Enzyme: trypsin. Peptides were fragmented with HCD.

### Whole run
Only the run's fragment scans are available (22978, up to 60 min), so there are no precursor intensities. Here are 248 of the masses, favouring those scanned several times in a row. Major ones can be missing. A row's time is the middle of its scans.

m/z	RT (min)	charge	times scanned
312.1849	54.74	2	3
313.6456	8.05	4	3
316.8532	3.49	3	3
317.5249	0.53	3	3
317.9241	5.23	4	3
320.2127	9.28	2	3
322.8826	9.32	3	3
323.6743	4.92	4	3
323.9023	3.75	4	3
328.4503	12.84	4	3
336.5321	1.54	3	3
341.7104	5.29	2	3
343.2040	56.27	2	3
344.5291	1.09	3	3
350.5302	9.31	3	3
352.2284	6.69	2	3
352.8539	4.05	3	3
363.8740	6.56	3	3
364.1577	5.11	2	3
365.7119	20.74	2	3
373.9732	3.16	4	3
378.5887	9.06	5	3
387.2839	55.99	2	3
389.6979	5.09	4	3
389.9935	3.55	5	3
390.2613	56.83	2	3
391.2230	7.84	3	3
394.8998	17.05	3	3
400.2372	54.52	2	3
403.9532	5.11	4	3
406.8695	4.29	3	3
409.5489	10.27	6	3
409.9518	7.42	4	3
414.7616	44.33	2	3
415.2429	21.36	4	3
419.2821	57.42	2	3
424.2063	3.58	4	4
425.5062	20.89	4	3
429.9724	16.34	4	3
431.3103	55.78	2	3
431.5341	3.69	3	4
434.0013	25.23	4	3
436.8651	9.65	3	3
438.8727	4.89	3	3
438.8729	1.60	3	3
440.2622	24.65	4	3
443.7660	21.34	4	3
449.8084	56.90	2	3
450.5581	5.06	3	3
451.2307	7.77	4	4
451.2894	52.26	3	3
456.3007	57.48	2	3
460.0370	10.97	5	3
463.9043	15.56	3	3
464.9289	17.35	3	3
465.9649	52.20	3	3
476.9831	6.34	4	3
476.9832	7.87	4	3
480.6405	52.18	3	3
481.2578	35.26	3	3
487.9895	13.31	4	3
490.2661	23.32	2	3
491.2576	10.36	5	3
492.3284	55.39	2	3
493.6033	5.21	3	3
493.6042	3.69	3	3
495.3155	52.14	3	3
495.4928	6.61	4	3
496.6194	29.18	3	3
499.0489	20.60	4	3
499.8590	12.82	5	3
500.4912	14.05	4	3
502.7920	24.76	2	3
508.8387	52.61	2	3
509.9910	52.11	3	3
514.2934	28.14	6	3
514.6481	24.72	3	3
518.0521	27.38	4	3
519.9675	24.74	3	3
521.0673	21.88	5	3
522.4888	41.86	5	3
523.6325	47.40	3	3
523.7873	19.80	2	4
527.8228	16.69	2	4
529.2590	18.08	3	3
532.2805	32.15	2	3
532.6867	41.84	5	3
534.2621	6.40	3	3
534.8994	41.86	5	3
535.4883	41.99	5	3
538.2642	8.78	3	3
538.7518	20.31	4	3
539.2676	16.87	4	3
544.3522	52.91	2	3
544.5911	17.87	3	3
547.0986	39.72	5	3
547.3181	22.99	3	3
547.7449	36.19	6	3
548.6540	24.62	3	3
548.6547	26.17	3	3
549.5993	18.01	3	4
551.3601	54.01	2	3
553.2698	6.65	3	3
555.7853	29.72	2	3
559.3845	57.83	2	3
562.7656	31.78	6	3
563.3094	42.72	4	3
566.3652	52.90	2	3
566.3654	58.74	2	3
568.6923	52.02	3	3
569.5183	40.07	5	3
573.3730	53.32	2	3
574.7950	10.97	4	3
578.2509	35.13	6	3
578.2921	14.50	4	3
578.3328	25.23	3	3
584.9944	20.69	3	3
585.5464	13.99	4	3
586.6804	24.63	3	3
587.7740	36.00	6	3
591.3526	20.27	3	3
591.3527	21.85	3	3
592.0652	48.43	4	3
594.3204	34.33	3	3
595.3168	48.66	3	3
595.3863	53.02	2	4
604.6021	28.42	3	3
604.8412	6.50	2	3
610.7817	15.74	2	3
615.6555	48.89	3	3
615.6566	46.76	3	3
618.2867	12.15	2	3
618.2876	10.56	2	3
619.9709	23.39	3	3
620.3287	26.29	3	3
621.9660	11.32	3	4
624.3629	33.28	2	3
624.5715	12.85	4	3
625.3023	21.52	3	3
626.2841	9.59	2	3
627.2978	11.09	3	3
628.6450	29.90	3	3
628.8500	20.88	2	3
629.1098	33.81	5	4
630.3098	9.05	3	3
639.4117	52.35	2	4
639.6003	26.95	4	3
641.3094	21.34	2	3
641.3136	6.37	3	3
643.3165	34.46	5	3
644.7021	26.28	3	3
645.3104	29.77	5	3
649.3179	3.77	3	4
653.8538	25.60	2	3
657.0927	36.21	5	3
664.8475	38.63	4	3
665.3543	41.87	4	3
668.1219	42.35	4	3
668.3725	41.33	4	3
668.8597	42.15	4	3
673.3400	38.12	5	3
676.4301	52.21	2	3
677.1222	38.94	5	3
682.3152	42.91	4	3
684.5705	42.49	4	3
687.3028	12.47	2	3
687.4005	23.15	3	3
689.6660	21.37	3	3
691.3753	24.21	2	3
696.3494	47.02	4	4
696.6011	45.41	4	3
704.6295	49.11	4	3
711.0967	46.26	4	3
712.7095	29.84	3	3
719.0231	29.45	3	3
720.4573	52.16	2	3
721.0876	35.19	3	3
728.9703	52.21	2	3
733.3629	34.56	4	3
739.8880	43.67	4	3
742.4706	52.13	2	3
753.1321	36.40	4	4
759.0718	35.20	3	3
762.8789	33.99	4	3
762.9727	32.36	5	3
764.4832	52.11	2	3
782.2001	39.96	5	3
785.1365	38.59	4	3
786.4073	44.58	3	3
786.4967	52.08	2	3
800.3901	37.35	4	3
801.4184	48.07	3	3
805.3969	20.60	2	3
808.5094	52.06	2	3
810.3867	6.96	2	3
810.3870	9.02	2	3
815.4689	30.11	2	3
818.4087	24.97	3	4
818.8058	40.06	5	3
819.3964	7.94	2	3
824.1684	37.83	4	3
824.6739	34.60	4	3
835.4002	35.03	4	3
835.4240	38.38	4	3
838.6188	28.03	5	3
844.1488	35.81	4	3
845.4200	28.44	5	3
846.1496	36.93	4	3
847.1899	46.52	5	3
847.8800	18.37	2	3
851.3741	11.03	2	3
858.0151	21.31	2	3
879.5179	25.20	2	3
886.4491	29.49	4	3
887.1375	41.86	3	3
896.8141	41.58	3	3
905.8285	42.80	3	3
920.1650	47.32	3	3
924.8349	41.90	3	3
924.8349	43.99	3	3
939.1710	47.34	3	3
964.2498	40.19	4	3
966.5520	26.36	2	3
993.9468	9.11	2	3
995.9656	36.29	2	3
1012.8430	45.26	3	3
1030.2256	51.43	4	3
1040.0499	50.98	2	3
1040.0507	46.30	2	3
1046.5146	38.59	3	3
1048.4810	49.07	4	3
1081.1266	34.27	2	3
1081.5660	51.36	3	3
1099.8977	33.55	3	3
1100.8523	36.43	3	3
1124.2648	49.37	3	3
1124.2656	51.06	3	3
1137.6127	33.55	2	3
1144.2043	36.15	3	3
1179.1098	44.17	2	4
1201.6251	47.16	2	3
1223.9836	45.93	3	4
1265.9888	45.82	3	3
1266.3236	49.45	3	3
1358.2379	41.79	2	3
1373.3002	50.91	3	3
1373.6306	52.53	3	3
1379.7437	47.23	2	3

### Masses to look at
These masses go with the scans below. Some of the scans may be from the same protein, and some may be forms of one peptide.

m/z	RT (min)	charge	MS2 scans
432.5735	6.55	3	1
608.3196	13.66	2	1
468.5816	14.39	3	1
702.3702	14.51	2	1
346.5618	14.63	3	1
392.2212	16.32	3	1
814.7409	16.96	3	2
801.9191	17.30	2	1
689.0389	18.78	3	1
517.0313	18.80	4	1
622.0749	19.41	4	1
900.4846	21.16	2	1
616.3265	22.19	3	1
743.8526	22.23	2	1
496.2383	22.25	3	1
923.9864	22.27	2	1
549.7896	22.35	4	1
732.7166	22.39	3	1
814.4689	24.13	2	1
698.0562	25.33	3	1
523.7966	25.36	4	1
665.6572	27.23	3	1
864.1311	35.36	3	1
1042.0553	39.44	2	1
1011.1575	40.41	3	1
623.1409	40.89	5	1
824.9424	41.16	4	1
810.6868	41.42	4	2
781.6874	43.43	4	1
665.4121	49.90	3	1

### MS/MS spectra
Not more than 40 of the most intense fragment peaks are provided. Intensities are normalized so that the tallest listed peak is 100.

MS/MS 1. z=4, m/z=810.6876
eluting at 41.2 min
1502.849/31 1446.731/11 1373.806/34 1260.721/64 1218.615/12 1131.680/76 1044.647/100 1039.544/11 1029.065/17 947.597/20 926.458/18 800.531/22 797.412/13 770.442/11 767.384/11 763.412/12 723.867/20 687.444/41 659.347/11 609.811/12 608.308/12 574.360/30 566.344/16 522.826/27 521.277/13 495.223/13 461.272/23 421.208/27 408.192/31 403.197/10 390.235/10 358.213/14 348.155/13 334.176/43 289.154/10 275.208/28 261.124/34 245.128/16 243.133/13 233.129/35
Fragment annotation:
* 275.208 = y2
* 390.235 = y3
* 461.272 = y4
* 574.360 = y5
* 687.444 = y6
* 800.531 = y7
* 947.597 = y8
* 1044.647 = y9
* 522.826 = y9++
* 1131.680 = y10
* 566.344 = y10++
* 1260.721 = y11
* 1373.806 = y12
* 1502.849 = y13
* 1029.065 = y19++
* 334.176 = b3
* 421.208 = b4
* 403.197 = b4-H2O
* 233.129 = internal PY-CO
* 243.133 = internal EL
* 245.128 = internal PF
* 261.124 = internal PY
* 348.155 = internal SPY
* 358.213 = internal PFI
* 408.192 = internal PYF
* 495.223 = internal SPYF
* 521.277 = internal PYFI
* 763.412 = internal PYFINK
Likeliest peptide: GYLSPYFINKPETGAVELESPFILLADKK
How sure: 99%
Close rivals: nothing close

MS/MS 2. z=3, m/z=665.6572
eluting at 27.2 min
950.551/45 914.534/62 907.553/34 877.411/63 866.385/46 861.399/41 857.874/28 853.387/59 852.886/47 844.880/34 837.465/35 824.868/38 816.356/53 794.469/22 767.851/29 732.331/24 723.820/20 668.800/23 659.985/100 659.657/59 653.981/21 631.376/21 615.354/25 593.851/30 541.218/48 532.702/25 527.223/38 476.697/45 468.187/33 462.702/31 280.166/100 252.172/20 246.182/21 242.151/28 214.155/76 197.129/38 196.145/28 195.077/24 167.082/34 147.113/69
Fragment annotation:
* 147.113 = y1
* 246.182 = y2
* 631.376 = y6
* 914.534 = y9
* 877.411 = y16++
* 242.151 = b2
* 214.155 = a2
* 659.657 = parent-H2O+++
* 659.985 = parent-NH3+++
Likeliest peptide: QIVLNC[+57.0215]GEEPSVVANTVK with a calcium ion in place of two protons (+37.947 Da) (unlocalised)
How sure: 40%
Close rivals: nothing close

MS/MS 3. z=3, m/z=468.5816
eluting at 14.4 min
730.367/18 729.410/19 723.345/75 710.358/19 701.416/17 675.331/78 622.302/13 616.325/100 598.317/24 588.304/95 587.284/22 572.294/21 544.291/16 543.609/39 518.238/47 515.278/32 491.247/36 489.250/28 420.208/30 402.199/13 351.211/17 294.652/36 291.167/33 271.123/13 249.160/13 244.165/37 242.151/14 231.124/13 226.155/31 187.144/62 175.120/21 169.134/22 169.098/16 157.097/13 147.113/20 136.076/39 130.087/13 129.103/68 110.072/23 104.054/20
Fragment annotation:
* 147.113 = y1
* 291.167 = y3
* 420.208 = y4
* 491.247 = y5
* 588.304 = y6
* 294.652 = y6++
* 675.331 = y7
* 515.278 = b4
* 616.325 = b5
* 729.410 = b6
* 129.103 = y1-H2O
* 130.087 = y1-NH3
* 402.199 = y4-H2O
* 271.123 = b2-NH3
* 598.317 = b5-H2O
* 701.416 = a6
* 169.098 = internal PA
* 104.054 = imm M
Likeliest peptide: MRLNTLSPAEGSK
How sure: 99%
Close rivals: nothing close

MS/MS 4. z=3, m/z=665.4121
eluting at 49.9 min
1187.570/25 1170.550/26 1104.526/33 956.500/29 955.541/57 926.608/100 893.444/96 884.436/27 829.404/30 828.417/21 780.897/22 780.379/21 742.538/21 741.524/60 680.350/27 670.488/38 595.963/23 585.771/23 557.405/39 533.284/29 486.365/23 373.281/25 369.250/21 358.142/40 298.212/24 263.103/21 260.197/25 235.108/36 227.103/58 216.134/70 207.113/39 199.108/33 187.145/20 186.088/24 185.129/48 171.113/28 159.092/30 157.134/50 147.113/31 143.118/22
Fragment annotation:
* 147.113 = y1
* 260.197 = y2
* 373.281 = y3
* 187.145 = y3++
* 486.365 = y4
* 557.405 = y5
* 670.488 = y6
* 741.524 = y7
* 926.608 = y9
* 955.541 = b11
* 207.113 = b4-NH3++
* 186.088 = internal AGG
* 298.212 = internal LAL
* 369.250 = internal ALAL
Likeliest peptide: MKVAVLGAAGGIGQALALLLK
How sure: 90%
Close rivals: nothing close

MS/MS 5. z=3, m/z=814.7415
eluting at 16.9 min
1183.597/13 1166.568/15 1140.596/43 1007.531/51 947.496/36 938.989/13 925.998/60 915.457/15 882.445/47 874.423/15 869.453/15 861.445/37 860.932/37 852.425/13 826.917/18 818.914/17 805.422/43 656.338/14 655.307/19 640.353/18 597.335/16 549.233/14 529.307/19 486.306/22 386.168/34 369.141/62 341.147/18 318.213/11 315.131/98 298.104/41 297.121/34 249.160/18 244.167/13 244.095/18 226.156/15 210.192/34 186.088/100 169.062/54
Fragment annotation: nothing assigned
Likeliest peptide: unknown

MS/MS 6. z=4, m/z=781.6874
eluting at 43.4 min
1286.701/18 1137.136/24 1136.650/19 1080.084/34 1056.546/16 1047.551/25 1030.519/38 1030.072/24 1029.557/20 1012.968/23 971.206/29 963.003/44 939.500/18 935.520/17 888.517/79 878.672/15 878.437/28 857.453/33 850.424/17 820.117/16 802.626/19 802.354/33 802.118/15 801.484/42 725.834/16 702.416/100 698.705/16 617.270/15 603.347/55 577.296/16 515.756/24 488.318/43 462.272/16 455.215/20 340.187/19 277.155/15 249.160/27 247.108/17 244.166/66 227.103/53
Fragment annotation:
* 488.318 = y4
* 603.347 = y5
* 702.416 = y6
* 801.484 = y7
* 888.517 = y8
* 935.520 = y17++
* 1029.557 = y19++
* 1080.084 = y20++
* 1286.701 = y24++
* 971.206 = y27+++
* 340.187 = internal LPE
* 455.215 = internal PELN[+0.9840]
Likeliest peptide: VLPELN[+0.9840]GKLTGMAFRVPTPNVSVVDLTVR
How sure: 75%
Close rivals: nothing close

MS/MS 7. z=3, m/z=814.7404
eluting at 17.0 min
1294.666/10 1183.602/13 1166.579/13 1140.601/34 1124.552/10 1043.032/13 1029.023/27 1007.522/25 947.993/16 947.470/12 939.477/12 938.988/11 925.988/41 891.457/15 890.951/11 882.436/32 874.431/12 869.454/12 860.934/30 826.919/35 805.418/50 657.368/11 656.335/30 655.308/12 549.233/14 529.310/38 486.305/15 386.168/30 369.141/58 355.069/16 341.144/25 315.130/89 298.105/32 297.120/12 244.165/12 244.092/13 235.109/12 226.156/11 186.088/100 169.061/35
Fragment annotation:
* 529.310 = y4
* 657.368 = y5
* 1183.602 = y10
* 826.919 = y15++
* 890.951 = y16++
* 1029.023 = y18++
* 186.088 = b2
* 315.130 = b3
* 386.168 = b4
* 549.233 = b5
* 1166.579 = y10-NH3
* 882.436 = y16-NH3++
* 938.988 = y17-NH3++
* 169.061 = b2-NH3
* 297.120 = b3-H2O
* 298.105 = b3-NH3
* 369.141 = b4-NH3
* 226.156 = internal PK
* 235.109 = internal AY
* 244.092 = internal NE
* 341.144 = internal DQP
* 655.308 = internal PKGEDQ
* 891.457 = y16++ 13C
Likeliest peptide: ANEAYLQGQLGNPKGEDQPNK[+43.0058]K
How sure: 30%
Close rivals: ANEAYLQGQLGNPKGEDQPNKK[+43.0058] (prob. 5%)
Positional isomers that this scan does not fully resolve.

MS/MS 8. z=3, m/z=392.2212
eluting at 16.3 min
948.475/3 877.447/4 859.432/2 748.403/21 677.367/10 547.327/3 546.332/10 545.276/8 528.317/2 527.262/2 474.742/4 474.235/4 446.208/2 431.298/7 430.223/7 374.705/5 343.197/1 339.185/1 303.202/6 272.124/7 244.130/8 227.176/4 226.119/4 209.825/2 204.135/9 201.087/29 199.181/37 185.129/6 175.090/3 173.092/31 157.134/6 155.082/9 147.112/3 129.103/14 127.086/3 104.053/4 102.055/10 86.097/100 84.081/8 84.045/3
Fragment annotation:
* 147.112 = y1
* 204.135 = y2
* 303.202 = y3
* 431.298 = y4
* 546.332 = y5
* 677.367 = y6
* 339.185 = y6++
* 748.403 = y7
* 374.705 = y7++
* 877.447 = y8
* 948.475 = y9
* 474.742 = y9++
* 227.176 = b2
* 129.103 = y1-H2O
* 528.317 = y5-H2O
* 859.432 = y8-H2O
* 430.223 = y8-H2O++
* 199.181 = a2
* 157.134 = internal IA-CO
* 173.092 = internal AE-CO
* 185.129 = internal IA
* 201.087 = internal AE
* 244.130 = internal DK
* 272.124 = internal AEA
* 343.197 = internal DKV
* 446.208 = internal AMDK
* 474.235 = internal MDKV
* 84.045 = imm E-H2O
* 84.081 = imm K-NH3
* 86.097 = imm L/I
* 102.055 = imm E
* 104.053 = imm M
Likeliest peptide: LIAEAMDKVGK
How sure: 99%
Close rivals: nothing close

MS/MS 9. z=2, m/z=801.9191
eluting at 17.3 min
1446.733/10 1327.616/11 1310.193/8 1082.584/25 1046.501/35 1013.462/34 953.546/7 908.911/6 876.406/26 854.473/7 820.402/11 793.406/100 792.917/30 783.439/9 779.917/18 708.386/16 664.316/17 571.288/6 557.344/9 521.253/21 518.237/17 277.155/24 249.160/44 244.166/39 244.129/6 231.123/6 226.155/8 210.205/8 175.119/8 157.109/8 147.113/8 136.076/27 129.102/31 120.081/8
Fragment annotation:
* 175.119 = y1
* 521.253 = y4
* 820.402 = y7
* 1046.501 = y9
* 1446.733 = y13
* 557.344 = b5
* 783.439 = b7
* 854.473 = b8
* 953.546 = b9
* 1082.584 = b10
* 157.109 = y1-H2O
* 792.917 = parent-H2O++
* 793.406 = parent-NH3++
Likeliest peptide: RISTVPEAVEMQSR
How sure: 99%
Close rivals: nothing close

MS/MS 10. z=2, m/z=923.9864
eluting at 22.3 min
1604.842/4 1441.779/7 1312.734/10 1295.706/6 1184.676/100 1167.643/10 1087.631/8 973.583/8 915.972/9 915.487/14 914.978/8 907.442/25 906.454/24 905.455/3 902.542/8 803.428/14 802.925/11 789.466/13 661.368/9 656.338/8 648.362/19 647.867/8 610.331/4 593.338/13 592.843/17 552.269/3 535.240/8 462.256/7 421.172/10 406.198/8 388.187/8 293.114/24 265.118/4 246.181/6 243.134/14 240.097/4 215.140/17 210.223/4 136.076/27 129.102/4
Fragment annotation:
* 661.368 = y6
* 789.466 = y7
* 902.542 = y8
* 973.583 = y9
* 1087.631 = y10
* 1184.676 = y11
* 592.843 = y11++
* 1312.734 = y12
* 1441.779 = y13
* 1604.842 = y14
* 802.925 = y14++
* 243.134 = b2
* 406.198 = b3
* 535.240 = b4
* 1167.643 = y11-NH3
* 1295.706 = y12-NH3
* 647.867 = y12-H2O++
* 648.362 = y12-NH3++
* 388.187 = b3-H2O
* 215.140 = a2
* 914.978 = parent-H2O++
* 265.118 = internal YE-CO
* 293.114 = internal YE
* 421.172 = internal YEQ
* 136.076 = imm Y
* 803.428 = y14++ 13C
* 915.487 = parent-H2O++ 13C
Likeliest peptide: EIYEQPNAIKNTLTGR
How sure: 99%
Close rivals: nothing close

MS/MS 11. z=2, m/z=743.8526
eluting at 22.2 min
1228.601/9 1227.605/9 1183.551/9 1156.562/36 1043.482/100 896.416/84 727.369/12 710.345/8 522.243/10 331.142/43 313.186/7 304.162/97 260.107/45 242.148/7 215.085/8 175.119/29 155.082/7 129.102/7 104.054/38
Fragment annotation:
* 175.119 = y1
* 304.162 = y2
* 710.345 = y5
* 896.416 = y7
* 1043.482 = y8
* 522.243 = y8++
* 1156.562 = y9
* 1227.605 = y10
* 260.107 = b3
* 331.142 = b4
* 1183.551 = b11
* 104.054 = imm M
* 1228.601 = y10 13C
Likeliest peptide: GAMALFGEKYDER
How sure: 99%
Close rivals: nothing close

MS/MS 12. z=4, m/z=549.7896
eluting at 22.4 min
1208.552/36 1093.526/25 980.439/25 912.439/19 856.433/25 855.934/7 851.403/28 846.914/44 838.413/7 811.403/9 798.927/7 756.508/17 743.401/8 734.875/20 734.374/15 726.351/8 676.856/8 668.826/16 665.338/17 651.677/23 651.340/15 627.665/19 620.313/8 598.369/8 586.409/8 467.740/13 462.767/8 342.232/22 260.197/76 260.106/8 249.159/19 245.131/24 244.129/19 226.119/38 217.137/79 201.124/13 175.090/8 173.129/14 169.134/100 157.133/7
Fragment annotation:
* 260.197 = y2
* 462.767 = y8++
* 620.313 = y11++
* 676.856 = y12++
* 734.374 = y13++
* 855.934 = y15++
* 627.665 = y17+++
* 651.340 = y18+++
* 245.131 = b2
* 217.137 = a2
* 260.106 = internal MAG
* 651.677 = y18+++ 13C
* 734.875 = y13++ 13C
Likeliest peptide: IMAGIDKDIEGEARPQPDIK
How sure: 90%
Close rivals: nothing close

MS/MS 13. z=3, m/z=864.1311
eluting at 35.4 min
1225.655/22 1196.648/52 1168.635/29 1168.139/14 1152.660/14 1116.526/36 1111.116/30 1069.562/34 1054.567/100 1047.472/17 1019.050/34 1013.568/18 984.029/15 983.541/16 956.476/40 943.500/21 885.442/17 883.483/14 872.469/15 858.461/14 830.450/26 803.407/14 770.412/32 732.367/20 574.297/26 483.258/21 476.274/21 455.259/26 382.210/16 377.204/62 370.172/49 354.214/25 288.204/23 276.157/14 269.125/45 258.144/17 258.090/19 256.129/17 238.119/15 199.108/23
Fragment annotation:
* 276.157 = y2
* 377.204 = y3
* 476.274 = y4
* 770.412 = y6
* 885.442 = y7
* 956.476 = y8
* 1069.562 = y9
* 1168.635 = y10
* 1225.655 = y11
* 983.541 = y17++
* 1019.050 = y18++
* 1054.567 = y19++
* 1111.116 = y20++
* 1168.139 = y21++
* 1196.648 = y22++
* 830.450 = y23+++
* 199.108 = b2
* 256.129 = b3
* 370.172 = b4
* 483.258 = b5
* 258.144 = y2-H2O
* 238.119 = b3-H2O
* 858.461 = parent-NH3+++
* 269.125 = internal PGN
* 382.210 = internal PGNI
Likeliest peptide: TPGNIAAIRPMKDGVIADFFVTEK
How sure: 99%
Close rivals: nothing close

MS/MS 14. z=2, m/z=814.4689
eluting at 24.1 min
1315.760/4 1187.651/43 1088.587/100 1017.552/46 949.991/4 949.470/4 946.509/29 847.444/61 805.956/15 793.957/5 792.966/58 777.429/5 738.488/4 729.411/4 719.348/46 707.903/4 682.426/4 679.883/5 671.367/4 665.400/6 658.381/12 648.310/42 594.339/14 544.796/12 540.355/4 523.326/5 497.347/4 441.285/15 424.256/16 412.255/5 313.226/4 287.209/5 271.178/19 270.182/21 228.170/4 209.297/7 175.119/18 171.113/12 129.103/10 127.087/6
Fragment annotation:
* 175.119 = y1
* 648.310 = y6
* 719.348 = y7
* 847.444 = y8
* 946.509 = y9
* 1017.552 = y10
* 1088.587 = y11
* 544.796 = y11++
* 1187.651 = y12
* 679.883 = y13++
* 729.411 = y14++
* 171.113 = b2
* 270.182 = b3
* 441.285 = b4
* 540.355 = b5
* 682.426 = b7
* 671.367 = y13-NH3++
* 424.256 = b4-NH3
* 523.326 = b5-NH3
* 665.400 = b7-NH3
* 805.956 = parent-NH3++
* 228.170 = internal VK
* 271.178 = internal VK[+43.0058]
Likeliest peptide: GIVK[+43.0058]VAAVKAPGFGDR
How sure: 90%
Close rivals: nothing close

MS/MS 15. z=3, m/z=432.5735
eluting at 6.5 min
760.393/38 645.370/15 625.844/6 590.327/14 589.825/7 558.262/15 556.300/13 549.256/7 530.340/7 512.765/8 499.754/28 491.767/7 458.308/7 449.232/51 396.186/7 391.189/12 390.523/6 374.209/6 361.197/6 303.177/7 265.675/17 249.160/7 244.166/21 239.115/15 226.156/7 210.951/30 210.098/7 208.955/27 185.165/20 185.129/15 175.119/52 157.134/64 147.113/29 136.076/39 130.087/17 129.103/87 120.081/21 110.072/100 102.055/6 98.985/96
Fragment annotation:
* 175.119 = y1
* 303.177 = y2
* 530.340 = y4
* 265.675 = y4++
* 645.370 = y5
* 760.393 = y6
* 449.232 = y7++
* 499.754 = y8++
* 556.300 = y9++
* 185.129 = b2
* 157.134 = a2
* 239.115 = internal TH
* 110.072 = imm H
Likeliest peptide: ALLTHDDVKQR
How sure: 99%
Close rivals: nothing close

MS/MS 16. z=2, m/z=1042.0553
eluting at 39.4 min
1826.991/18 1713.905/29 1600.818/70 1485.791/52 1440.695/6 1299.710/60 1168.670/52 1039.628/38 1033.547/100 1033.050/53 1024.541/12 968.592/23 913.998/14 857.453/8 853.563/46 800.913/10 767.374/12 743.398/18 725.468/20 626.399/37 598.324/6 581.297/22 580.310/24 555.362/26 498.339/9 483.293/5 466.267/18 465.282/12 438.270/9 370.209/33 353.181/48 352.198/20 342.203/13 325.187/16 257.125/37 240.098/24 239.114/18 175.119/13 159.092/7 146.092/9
Fragment annotation:
* 175.119 = y1
* 498.339 = y4
* 555.362 = y5
* 626.399 = y6
* 725.468 = y7
* 853.563 = y8
* 968.592 = y9
* 1039.628 = y10
* 1168.670 = y11
* 1299.710 = y12
* 1485.791 = y13
* 743.398 = y13++
* 1600.818 = y14
* 800.913 = y14++
* 1713.905 = y15
* 857.453 = y15++
* 1826.991 = y16
* 913.998 = y16++
* 257.125 = b2
* 370.209 = b3
* 483.293 = b4
* 598.324 = b5
* 239.114 = b2-H2O
* 240.098 = b2-NH3
* 352.198 = b3-H2O
* 353.181 = b3-NH3
* 465.282 = b4-H2O
* 466.267 = b4-NH3
* 580.310 = b5-H2O
* 581.297 = b5-NH3
* 767.374 = b6-NH3
* 1440.695 = b12-NH3
* 1033.050 = parent-H2O++
* 1033.547 = parent-NH3++
* 325.187 = internal VAGP
* 342.203 = internal LID
* 159.092 = imm W
Likeliest peptide: QQLIDWMEADKVAGPLLR
How sure: 99%
Close rivals: nothing close

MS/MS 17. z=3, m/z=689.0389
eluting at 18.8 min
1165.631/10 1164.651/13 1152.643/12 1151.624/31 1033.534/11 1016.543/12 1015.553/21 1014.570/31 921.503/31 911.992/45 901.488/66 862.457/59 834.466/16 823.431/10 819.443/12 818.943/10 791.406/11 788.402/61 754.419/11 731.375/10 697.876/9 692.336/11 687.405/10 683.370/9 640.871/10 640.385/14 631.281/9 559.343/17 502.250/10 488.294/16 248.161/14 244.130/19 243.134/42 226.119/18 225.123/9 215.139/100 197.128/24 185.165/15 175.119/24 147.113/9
Fragment annotation:
* 175.119 = y1
* 488.294 = y4
* 731.375 = y6
* 788.402 = y7
* 901.488 = y8
* 1014.570 = y9
* 1151.624 = y10
* 697.876 = y12++
* 754.419 = y13++
* 818.943 = y14++
* 862.457 = y15++
* 911.992 = y16++
* 243.134 = b2
* 225.123 = b2-H2O
* 1033.534 = b9-H2O
* 215.139 = a2
* 683.370 = parent-NH3+++
* 244.130 = internal DK
* 819.443 = y14++ 13C
Likeliest peptide: EIVSELDKHIIGQDNAKR
How sure: 99%
Close rivals: nothing close

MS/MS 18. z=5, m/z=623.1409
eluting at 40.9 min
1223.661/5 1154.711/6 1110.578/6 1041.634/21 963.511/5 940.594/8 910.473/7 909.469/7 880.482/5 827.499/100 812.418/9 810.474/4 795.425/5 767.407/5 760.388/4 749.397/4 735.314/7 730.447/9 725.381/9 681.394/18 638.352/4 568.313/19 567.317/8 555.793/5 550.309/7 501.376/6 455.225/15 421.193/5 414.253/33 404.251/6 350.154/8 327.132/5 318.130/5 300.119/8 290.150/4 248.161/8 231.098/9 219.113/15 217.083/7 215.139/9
Fragment annotation:
* 501.376 = y4
* 730.447 = y6
* 827.499 = y7
* 414.253 = y7++
* 1041.634 = y9
* 1154.711 = y10
* 350.154 = b3
* 421.193 = b4
* 735.314 = b7
* 810.474 = y7-NH3
* 215.139 = internal IT
* 219.113 = internal AF
* 231.098 = internal TE
* 290.150 = internal AFA
* 327.132 = internal PND
* 455.225 = internal PNDK
* 568.313 = internal PNDKL
* 681.394 = internal PNDKLL
Likeliest peptide: MAFAEQGITELSKHVDSLITIPNDKLLK
How sure: 90%
Close rivals: nothing close

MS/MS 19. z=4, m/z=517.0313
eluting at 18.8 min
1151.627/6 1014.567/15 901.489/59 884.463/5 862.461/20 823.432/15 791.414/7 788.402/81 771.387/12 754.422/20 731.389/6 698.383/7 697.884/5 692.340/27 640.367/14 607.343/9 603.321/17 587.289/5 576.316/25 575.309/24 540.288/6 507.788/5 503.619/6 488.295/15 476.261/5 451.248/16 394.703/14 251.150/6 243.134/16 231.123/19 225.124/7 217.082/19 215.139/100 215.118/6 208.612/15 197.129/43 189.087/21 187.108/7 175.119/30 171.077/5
The same neutral mass as scan 17, in a different charge state and at about the same time. Recurring here: that scan's y6, y7, y8, y9, y10, y12++, y13++ and y15++.
Fragment annotation:
* 175.119 = y1
* 488.295 = y4
* 603.321 = y5
* 731.389 = y6
* 788.402 = y7
* 394.703 = y7++
* 901.489 = y8
* 451.248 = y8++
* 1014.567 = y9
* 507.788 = y9++
* 1151.627 = y10
* 576.316 = y10++
* 640.367 = y11++
* 697.884 = y12++
* 754.422 = y13++
* 862.461 = y15++
* 575.309 = y15+++
* 243.134 = b2
* 884.463 = y8-NH3
* 225.124 = b2-H2O
* 215.139 = a2
* 187.108 = internal VS
* 189.087 = internal SE-CO
* 217.082 = internal SE
* 251.150 = internal HI
* 698.383 = y12++ 13C
Likeliest peptide: EIVSELDKHIIGQDNAKR
How sure: 99%
Close rivals: nothing close

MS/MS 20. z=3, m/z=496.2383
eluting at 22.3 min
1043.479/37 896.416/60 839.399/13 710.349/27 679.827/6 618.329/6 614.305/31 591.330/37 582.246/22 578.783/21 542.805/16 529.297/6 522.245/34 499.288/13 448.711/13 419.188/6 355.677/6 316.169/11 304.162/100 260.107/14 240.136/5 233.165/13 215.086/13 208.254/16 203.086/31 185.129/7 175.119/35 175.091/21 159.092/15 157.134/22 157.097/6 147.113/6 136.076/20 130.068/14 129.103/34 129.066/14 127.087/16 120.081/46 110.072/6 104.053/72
Same neutral mass as scan 11, at another charge and at about the same time. The peaks in common include scan 11's b3, y1, y2, y5, y7, y8 and y8++.
Fragment annotation:
* 175.119 = y1
* 304.162 = y2
* 419.188 = y3
* 710.349 = y5
* 355.677 = y5++
* 839.399 = y6
* 896.416 = y7
* 448.711 = y7++
* 1043.479 = y8
* 522.245 = y8++
* 578.783 = y9++
* 614.305 = y10++
* 679.827 = y11++
* 129.066 = b2
* 260.107 = b3
* 157.134 = internal AL-CO
* 175.091 = internal AM-CO
* 185.129 = internal AL
* 203.086 = internal AM
* 316.169 = internal MAL
* 104.053 = imm M
* 120.081 = imm F
* 136.076 = imm Y
Likeliest peptide: GAMALFGEKYDER
How sure: 99%
Close rivals: nothing close

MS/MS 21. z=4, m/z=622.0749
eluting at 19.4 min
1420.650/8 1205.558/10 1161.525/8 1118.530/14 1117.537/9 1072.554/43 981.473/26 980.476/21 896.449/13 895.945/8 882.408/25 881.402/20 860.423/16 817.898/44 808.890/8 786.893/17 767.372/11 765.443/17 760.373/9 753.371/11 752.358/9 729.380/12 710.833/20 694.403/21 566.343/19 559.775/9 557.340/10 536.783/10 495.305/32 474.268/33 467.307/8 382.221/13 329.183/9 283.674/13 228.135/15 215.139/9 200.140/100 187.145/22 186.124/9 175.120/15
Fragment annotation:
* 175.120 = y1
* 760.373 = y7
* 1072.554 = y10
* 536.783 = y10++
* 729.380 = y14++
* 786.893 = y15++
* 860.423 = y16++
* 895.945 = y17++
* 382.221 = b4
* 495.305 = b5
* 566.343 = b6
* 283.674 = b6++
* 694.403 = b7
* 765.443 = b8
* 467.307 = a5
* 896.449 = y17++ 13C
Likeliest peptide: RGPAIAQAFDAEGKPSKAAEGWAR with an M+1 precursor
How sure: 90%
Close rivals: nothing close

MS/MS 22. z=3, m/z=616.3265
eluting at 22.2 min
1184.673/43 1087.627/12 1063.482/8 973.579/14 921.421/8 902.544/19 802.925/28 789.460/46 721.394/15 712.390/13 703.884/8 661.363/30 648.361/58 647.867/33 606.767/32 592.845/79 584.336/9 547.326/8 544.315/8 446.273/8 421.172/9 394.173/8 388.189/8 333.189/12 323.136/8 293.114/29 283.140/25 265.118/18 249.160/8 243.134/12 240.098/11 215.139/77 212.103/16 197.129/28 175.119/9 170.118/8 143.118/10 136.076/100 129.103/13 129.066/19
Same neutral mass as scan 10, at another charge and at about the same time. Shared peaks include scan 10's y6, y7, y8, y9, y10, y11, y11++ and y14++.
Fragment annotation:
* 175.119 = y1
* 333.189 = y3
* 446.273 = y4
* 547.326 = y5
* 661.363 = y6
* 789.460 = y7
* 902.544 = y8
* 973.579 = y9
* 1087.627 = y10
* 544.315 = y10++
* 1184.673 = y11
* 592.845 = y11++
* 721.394 = y13++
* 802.925 = y14++
* 243.134 = b2
* 647.867 = y12-H2O++
* 648.361 = y12-NH3++
* 712.390 = y13-H2O++
* 388.189 = b3-H2O
* 215.139 = a2
* 212.103 = internal PN
* 265.118 = internal YE-CO
* 283.140 = internal PNA
* 293.114 = internal YE
* 421.172 = internal YEQ
* 136.076 = imm Y
Likeliest peptide: EIYEQPNAIKNTLTGR
How sure: 99%
Close rivals: nothing close

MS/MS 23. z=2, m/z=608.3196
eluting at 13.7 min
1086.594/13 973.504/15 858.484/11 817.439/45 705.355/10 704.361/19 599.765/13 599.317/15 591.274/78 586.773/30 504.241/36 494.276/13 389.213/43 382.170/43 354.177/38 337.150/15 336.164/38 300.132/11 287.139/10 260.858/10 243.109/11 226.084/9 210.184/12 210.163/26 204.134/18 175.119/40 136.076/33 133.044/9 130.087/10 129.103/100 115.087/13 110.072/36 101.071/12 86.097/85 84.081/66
Fragment annotation:
* 204.134 = y2
* 389.213 = y4
* 504.241 = y5
* 591.274 = y6
* 704.361 = y7
* 817.439 = y8
* 243.109 = b2
* 300.132 = b3
* 129.103 = y1-H2O
* 130.087 = y1-NH3
* 287.139 = y6-H2O++
* 226.084 = b2-NH3
* 382.170 = b4-NH3
* 494.276 = b5-H2O
* 101.071 = a1
* 599.317 = parent-H2O++
* 84.081 = imm K-NH3
* 86.097 = imm L/I
Likeliest peptide: QNGVLISN[+0.9840]GQGK
How sure: 99%
Close rivals: nothing close

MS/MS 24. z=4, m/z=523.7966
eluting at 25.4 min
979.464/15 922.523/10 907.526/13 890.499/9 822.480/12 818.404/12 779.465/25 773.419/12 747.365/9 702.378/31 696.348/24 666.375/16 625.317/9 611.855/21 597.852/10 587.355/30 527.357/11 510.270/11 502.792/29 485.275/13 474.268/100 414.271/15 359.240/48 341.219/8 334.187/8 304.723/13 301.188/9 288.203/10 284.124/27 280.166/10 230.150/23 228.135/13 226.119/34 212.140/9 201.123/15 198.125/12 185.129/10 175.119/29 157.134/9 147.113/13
Fragment annotation:
* 175.119 = y1
* 288.203 = y2
* 359.240 = y3
* 474.268 = y4
* 587.355 = y5
* 702.378 = y6
* 773.419 = y7
* 230.150 = b2
* 301.188 = b3
* 414.271 = b4
* 527.357 = b5
* 611.855 = b12++
* 212.140 = b2-H2O
* 157.134 = internal AI-CO
* 185.129 = internal AI
* 226.119 = internal GAP
* 284.124 = internal PAD
* 334.187 = internal PVH
Likeliest peptide: TKAIIPVHYAGAPADIN[+0.9840]AIR
How sure: 99%
Close rivals: nothing close

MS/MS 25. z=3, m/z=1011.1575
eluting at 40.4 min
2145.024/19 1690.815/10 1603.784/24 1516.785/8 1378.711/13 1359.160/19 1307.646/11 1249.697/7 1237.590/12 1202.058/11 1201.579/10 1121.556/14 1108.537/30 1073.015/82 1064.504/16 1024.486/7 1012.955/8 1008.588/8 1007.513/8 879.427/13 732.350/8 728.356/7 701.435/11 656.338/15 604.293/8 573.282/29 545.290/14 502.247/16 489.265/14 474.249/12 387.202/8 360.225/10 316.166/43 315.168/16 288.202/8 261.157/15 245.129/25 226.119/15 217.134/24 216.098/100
Fragment annotation:
* 261.157 = y3
* 360.225 = y4
* 489.265 = y5
* 604.293 = y6
* 732.350 = y7
* 879.427 = y8
* 1007.513 = y9
* 1121.556 = y10
* 1307.646 = y11
* 1603.784 = y14
* 1690.815 = y15
* 1024.486 = y18++
* 2145.024 = y19
* 1073.015 = y19++
* 1108.537 = y20++
* 1201.579 = y21++
* 1359.160 = y24++
* 216.098 = b2
* 315.168 = b3
* 1064.504 = y19-NH3++
* 217.134 = internal PF-CO
* 226.119 = internal PQ
* 245.129 = internal PF
* 316.166 = internal PFA
* 502.247 = internal PFAW
* 573.282 = internal PFAWA
Likeliest peptide: SQVPFAWAPGWNSPQAWNKFQDEVGGK
How sure: 99%
Close rivals: nothing close

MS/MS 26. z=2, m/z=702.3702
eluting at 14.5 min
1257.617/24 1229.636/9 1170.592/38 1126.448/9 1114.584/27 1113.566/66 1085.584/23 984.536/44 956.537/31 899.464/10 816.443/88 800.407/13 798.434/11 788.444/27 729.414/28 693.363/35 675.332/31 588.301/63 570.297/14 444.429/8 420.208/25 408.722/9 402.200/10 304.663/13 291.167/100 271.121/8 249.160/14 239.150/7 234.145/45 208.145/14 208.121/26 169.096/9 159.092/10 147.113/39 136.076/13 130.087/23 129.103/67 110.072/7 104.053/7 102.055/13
The same neutral mass as scan 3, in a different charge state and at about the same time. Recurring here: that scan's b6, y1, y3, y4, y6 and y7.
Fragment annotation:
* 147.113 = y1
* 234.145 = y2
* 291.167 = y3
* 420.208 = y4
* 588.301 = y6
* 675.332 = y7
* 729.414 = b6
* 816.443 = b7
* 408.722 = b7++
* 984.536 = b9
* 1113.566 = b10
* 1170.592 = b11
* 1257.617 = b12
* 129.103 = y1-H2O
* 130.087 = y1-NH3
* 402.200 = y4-H2O
* 570.297 = y6-H2O
* 271.121 = b2-NH3
* 798.434 = b7-H2O
* 788.444 = a7
* 956.537 = a9
* 1085.584 = a10
* 1229.636 = a12
* 693.363 = parent-H2O++
* 169.096 = internal PA
* 102.055 = imm E
* 104.053 = imm M
Likeliest peptide: MRLNTLSPAEGSK
How sure: 99%
Close rivals: nothing close

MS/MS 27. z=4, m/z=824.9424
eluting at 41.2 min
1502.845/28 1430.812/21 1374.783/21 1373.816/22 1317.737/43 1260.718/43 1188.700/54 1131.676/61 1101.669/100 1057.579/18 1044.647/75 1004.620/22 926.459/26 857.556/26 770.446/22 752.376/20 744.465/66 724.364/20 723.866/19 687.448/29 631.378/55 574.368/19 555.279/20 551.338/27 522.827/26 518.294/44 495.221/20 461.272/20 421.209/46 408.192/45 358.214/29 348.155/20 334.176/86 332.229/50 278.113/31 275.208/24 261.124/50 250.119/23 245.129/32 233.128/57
Fragment annotation:
* 332.229 = y2
* 518.294 = y4
* 631.378 = y5
* 744.465 = y6
* 857.556 = y7
* 1004.620 = y8
* 1101.669 = y9
* 551.338 = y9++
* 1188.700 = y10
* 1317.737 = y11
* 1430.812 = y12
* 1057.579 = y19++
* 334.176 = b3
* 421.209 = b4
* 233.128 = internal PY-CO
* 245.129 = internal PF
* 261.124 = internal PY
* 348.155 = internal SPY
* 358.214 = internal PFI
* 408.192 = internal PYF
* 495.221 = internal SPYF
* 555.279 = internal PETGAV
Likeliest peptide: GYLSPYFINKPETGAVELESPFILLADK[+57.0215]K
How sure: 25%
Close rivals: GYLSPYFINKPETGAVELESPFILLAD[+57.0215]KK (prob. 10%)
Positional isomers that this scan does not fully resolve.

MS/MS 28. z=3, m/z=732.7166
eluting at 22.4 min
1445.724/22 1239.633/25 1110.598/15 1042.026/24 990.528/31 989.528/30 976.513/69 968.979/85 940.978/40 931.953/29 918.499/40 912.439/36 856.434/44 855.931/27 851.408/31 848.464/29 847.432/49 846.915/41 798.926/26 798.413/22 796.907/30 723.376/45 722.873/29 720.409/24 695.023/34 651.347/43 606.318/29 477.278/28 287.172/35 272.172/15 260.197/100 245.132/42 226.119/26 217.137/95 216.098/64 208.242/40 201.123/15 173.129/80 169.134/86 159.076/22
Same neutral mass as scan 12, in a different charge state and at about the same time. Shared peaks include scan 12's b2, y2 and y15++.
Fragment annotation:
* 260.197 = y2
* 1110.598 = y10
* 1239.633 = y11
* 798.413 = y14++
* 855.931 = y15++
* 940.978 = y17++
* 976.513 = y18++
* 1042.026 = y19++
* 695.023 = y19+++
* 245.132 = b2
* 968.979 = b18++
* 846.915 = y15-H2O++
* 847.432 = y15-NH3++
* 217.137 = a2
* 856.434 = y15++ 13C
Likeliest peptide: IMAGIDKDIEGEARPQPDIK
How sure: 90%
Close rivals: nothing close

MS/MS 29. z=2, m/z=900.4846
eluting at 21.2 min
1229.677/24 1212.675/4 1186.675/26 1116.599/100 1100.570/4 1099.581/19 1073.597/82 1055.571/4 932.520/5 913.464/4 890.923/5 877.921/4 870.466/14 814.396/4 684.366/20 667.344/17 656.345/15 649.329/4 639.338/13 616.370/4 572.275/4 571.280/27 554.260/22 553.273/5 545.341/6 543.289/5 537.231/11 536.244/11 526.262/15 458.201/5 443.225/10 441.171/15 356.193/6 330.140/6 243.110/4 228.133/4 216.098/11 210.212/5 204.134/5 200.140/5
Fragment annotation:
* 204.134 = y2
* 545.341 = y5
* 616.370 = y6
* 932.520 = y10
* 1116.599 = y12
* 1229.677 = y13
* 216.098 = b3
* 458.201 = b5
* 571.280 = b6
* 684.366 = b7
* 1099.581 = y12-NH3
* 1212.675 = y13-NH3
* 441.171 = b5-NH3
* 553.273 = b6-H2O
* 554.260 = b6-NH3
* 667.344 = b7-NH3
* 543.289 = a6
* 200.140 = internal NI-CO
* 228.133 = internal NI
* 243.110 = internal QN
* 330.140 = internal SQN
* 356.193 = internal QNI
* 443.225 = internal SQNI
Likeliest peptide: GASQNIIPSSTGAAK[+43.0058]AVGK
How sure: 40%
Close rivals: nothing close

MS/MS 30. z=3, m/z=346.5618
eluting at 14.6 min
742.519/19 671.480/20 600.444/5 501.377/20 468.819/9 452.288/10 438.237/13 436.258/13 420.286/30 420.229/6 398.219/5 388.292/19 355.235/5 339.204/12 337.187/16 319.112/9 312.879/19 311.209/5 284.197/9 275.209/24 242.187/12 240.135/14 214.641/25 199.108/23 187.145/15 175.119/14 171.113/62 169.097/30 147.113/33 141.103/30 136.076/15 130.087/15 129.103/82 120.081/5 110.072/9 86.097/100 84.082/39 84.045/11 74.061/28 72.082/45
Fragment annotation:
* 147.113 = y1
* 74.061 = y1++
* 275.209 = y2
* 388.292 = y3
* 501.377 = y4
* 600.444 = y5
* 671.480 = y6
* 742.519 = y7
* 420.286 = y8++
* 468.819 = y9++
* 312.879 = y9+++
* 199.108 = b2
* 438.237 = b5
* 129.103 = y1-H2O
* 130.087 = y1-NH3
* 420.229 = b5-H2O
* 171.113 = a2
* 141.103 = internal PA-CO
* 169.097 = internal PA
* 240.135 = internal PAA
* 242.187 = internal LK
* 284.197 = internal AVL
* 337.187 = internal PPAA
* 339.204 = internal PAAV
* 355.235 = internal AAVL
* 436.258 = internal PPAAV
* 452.288 = internal PAAVL
* 72.082 = imm V
* 84.082 = imm K-NH3
* 86.097 = imm L/I
Likeliest peptide: TPPAAVLLKK
How sure: 99%
Close rivals: nothing close

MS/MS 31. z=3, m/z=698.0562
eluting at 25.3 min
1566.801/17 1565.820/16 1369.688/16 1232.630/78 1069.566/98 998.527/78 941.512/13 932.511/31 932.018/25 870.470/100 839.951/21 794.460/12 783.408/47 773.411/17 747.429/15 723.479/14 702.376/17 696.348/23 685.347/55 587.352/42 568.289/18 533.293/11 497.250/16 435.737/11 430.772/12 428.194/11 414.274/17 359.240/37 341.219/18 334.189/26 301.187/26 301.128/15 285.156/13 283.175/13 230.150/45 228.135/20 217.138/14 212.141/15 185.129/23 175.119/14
The same neutral mass as scan 24, in a different charge state and at about the same time. Recurring here: scan 24's b2, b3, b4, y1, y3, y5, y6 and y7.
Fragment annotation:
* 175.119 = y1
* 359.240 = y3
* 587.352 = y5
* 702.376 = y6
* 773.411 = y7
* 870.470 = y8
* 435.737 = y8++
* 941.512 = y9
* 998.527 = y10
* 1069.566 = y11
* 1232.630 = y12
* 1369.688 = y13
* 685.347 = y13++
* 1565.820 = y15
* 783.408 = y15++
* 839.951 = y16++
* 932.018 = y18++
* 230.150 = b2
* 301.187 = b3
* 414.274 = b4
* 723.479 = b7
* 430.772 = b8++
* 212.141 = b2-H2O
* 283.175 = b3-H2O
* 185.129 = internal AI
* 301.128 = internal HY
* 334.189 = internal PVH
* 497.250 = internal PVHY
* 568.289 = internal PVHYA
Likeliest peptide: TKAIIPVHYAGAPADIN[+0.9840]AIR
How sure: 99%
Close rivals: nothing close

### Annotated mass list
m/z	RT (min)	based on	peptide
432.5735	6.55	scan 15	ALLTHDDVKQR
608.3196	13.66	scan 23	QNGVLISN[+0.9840]GQGK
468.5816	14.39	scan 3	MRLNTLSPAEGSK
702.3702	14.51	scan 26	MRLNTLSPAEGSK
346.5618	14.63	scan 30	TPPAAVLLKK
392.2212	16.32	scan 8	LIAEAMDKVGK
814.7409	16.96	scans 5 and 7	ANEAYLQGQLGNPKGEDQPNK[+43.0058]K (only a guess)
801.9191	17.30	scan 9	RISTVPEAVEMQSR
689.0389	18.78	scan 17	EIVSELDKHIIGQDNAKR
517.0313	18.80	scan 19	EIVSELDKHIIGQDNAKR
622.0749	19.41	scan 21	RGPAIAQAFDAEGKPSKAAEGWAR with an M+1 precursor
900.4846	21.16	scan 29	GASQNIIPSSTGAAK[+43.0058]AVGK (only a guess)
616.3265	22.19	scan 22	EIYEQPNAIKNTLTGR
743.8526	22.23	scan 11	GAMALFGEKYDER
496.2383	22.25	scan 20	GAMALFGEKYDER
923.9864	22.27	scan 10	EIYEQPNAIKNTLTGR
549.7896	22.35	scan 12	IMAGIDKDIEGEARPQPDIK
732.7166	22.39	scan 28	IMAGIDKDIEGEARPQPDIK
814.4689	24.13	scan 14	GIVK[+43.0058]VAAVKAPGFGDR
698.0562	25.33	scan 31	TKAIIPVHYAGAPADIN[+0.9840]AIR
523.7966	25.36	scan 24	TKAIIPVHYAGAPADIN[+0.9840]AIR
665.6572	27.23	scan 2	QIVLNC[+57.0215]GEEPSVVANTVK + a calcium ion in place of two protons (+37.947 Da) (site open) (only a guess)
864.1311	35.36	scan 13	TPGNIAAIRPMKDGVIADFFVTEK
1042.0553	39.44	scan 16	QQLIDWMEADKVAGPLLR
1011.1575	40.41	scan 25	SQVPFAWAPGWNSPQAWNKFQDEVGGK
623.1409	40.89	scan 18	MAFAEQGITELSKHVDSLITIPNDKLLK
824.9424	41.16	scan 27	GYLSPYFINKPETGAVELESPFILLADK[+57.0215]K (only a guess)
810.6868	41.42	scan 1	GYLSPYFINKPETGAVELESPFILLADKK
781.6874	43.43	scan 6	VLPELN[+0.9840]GKLTGMAFRVPTPNVSVVDLTVR (uncertain)
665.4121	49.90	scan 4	MKVAVLGAAGGIGQALALLLK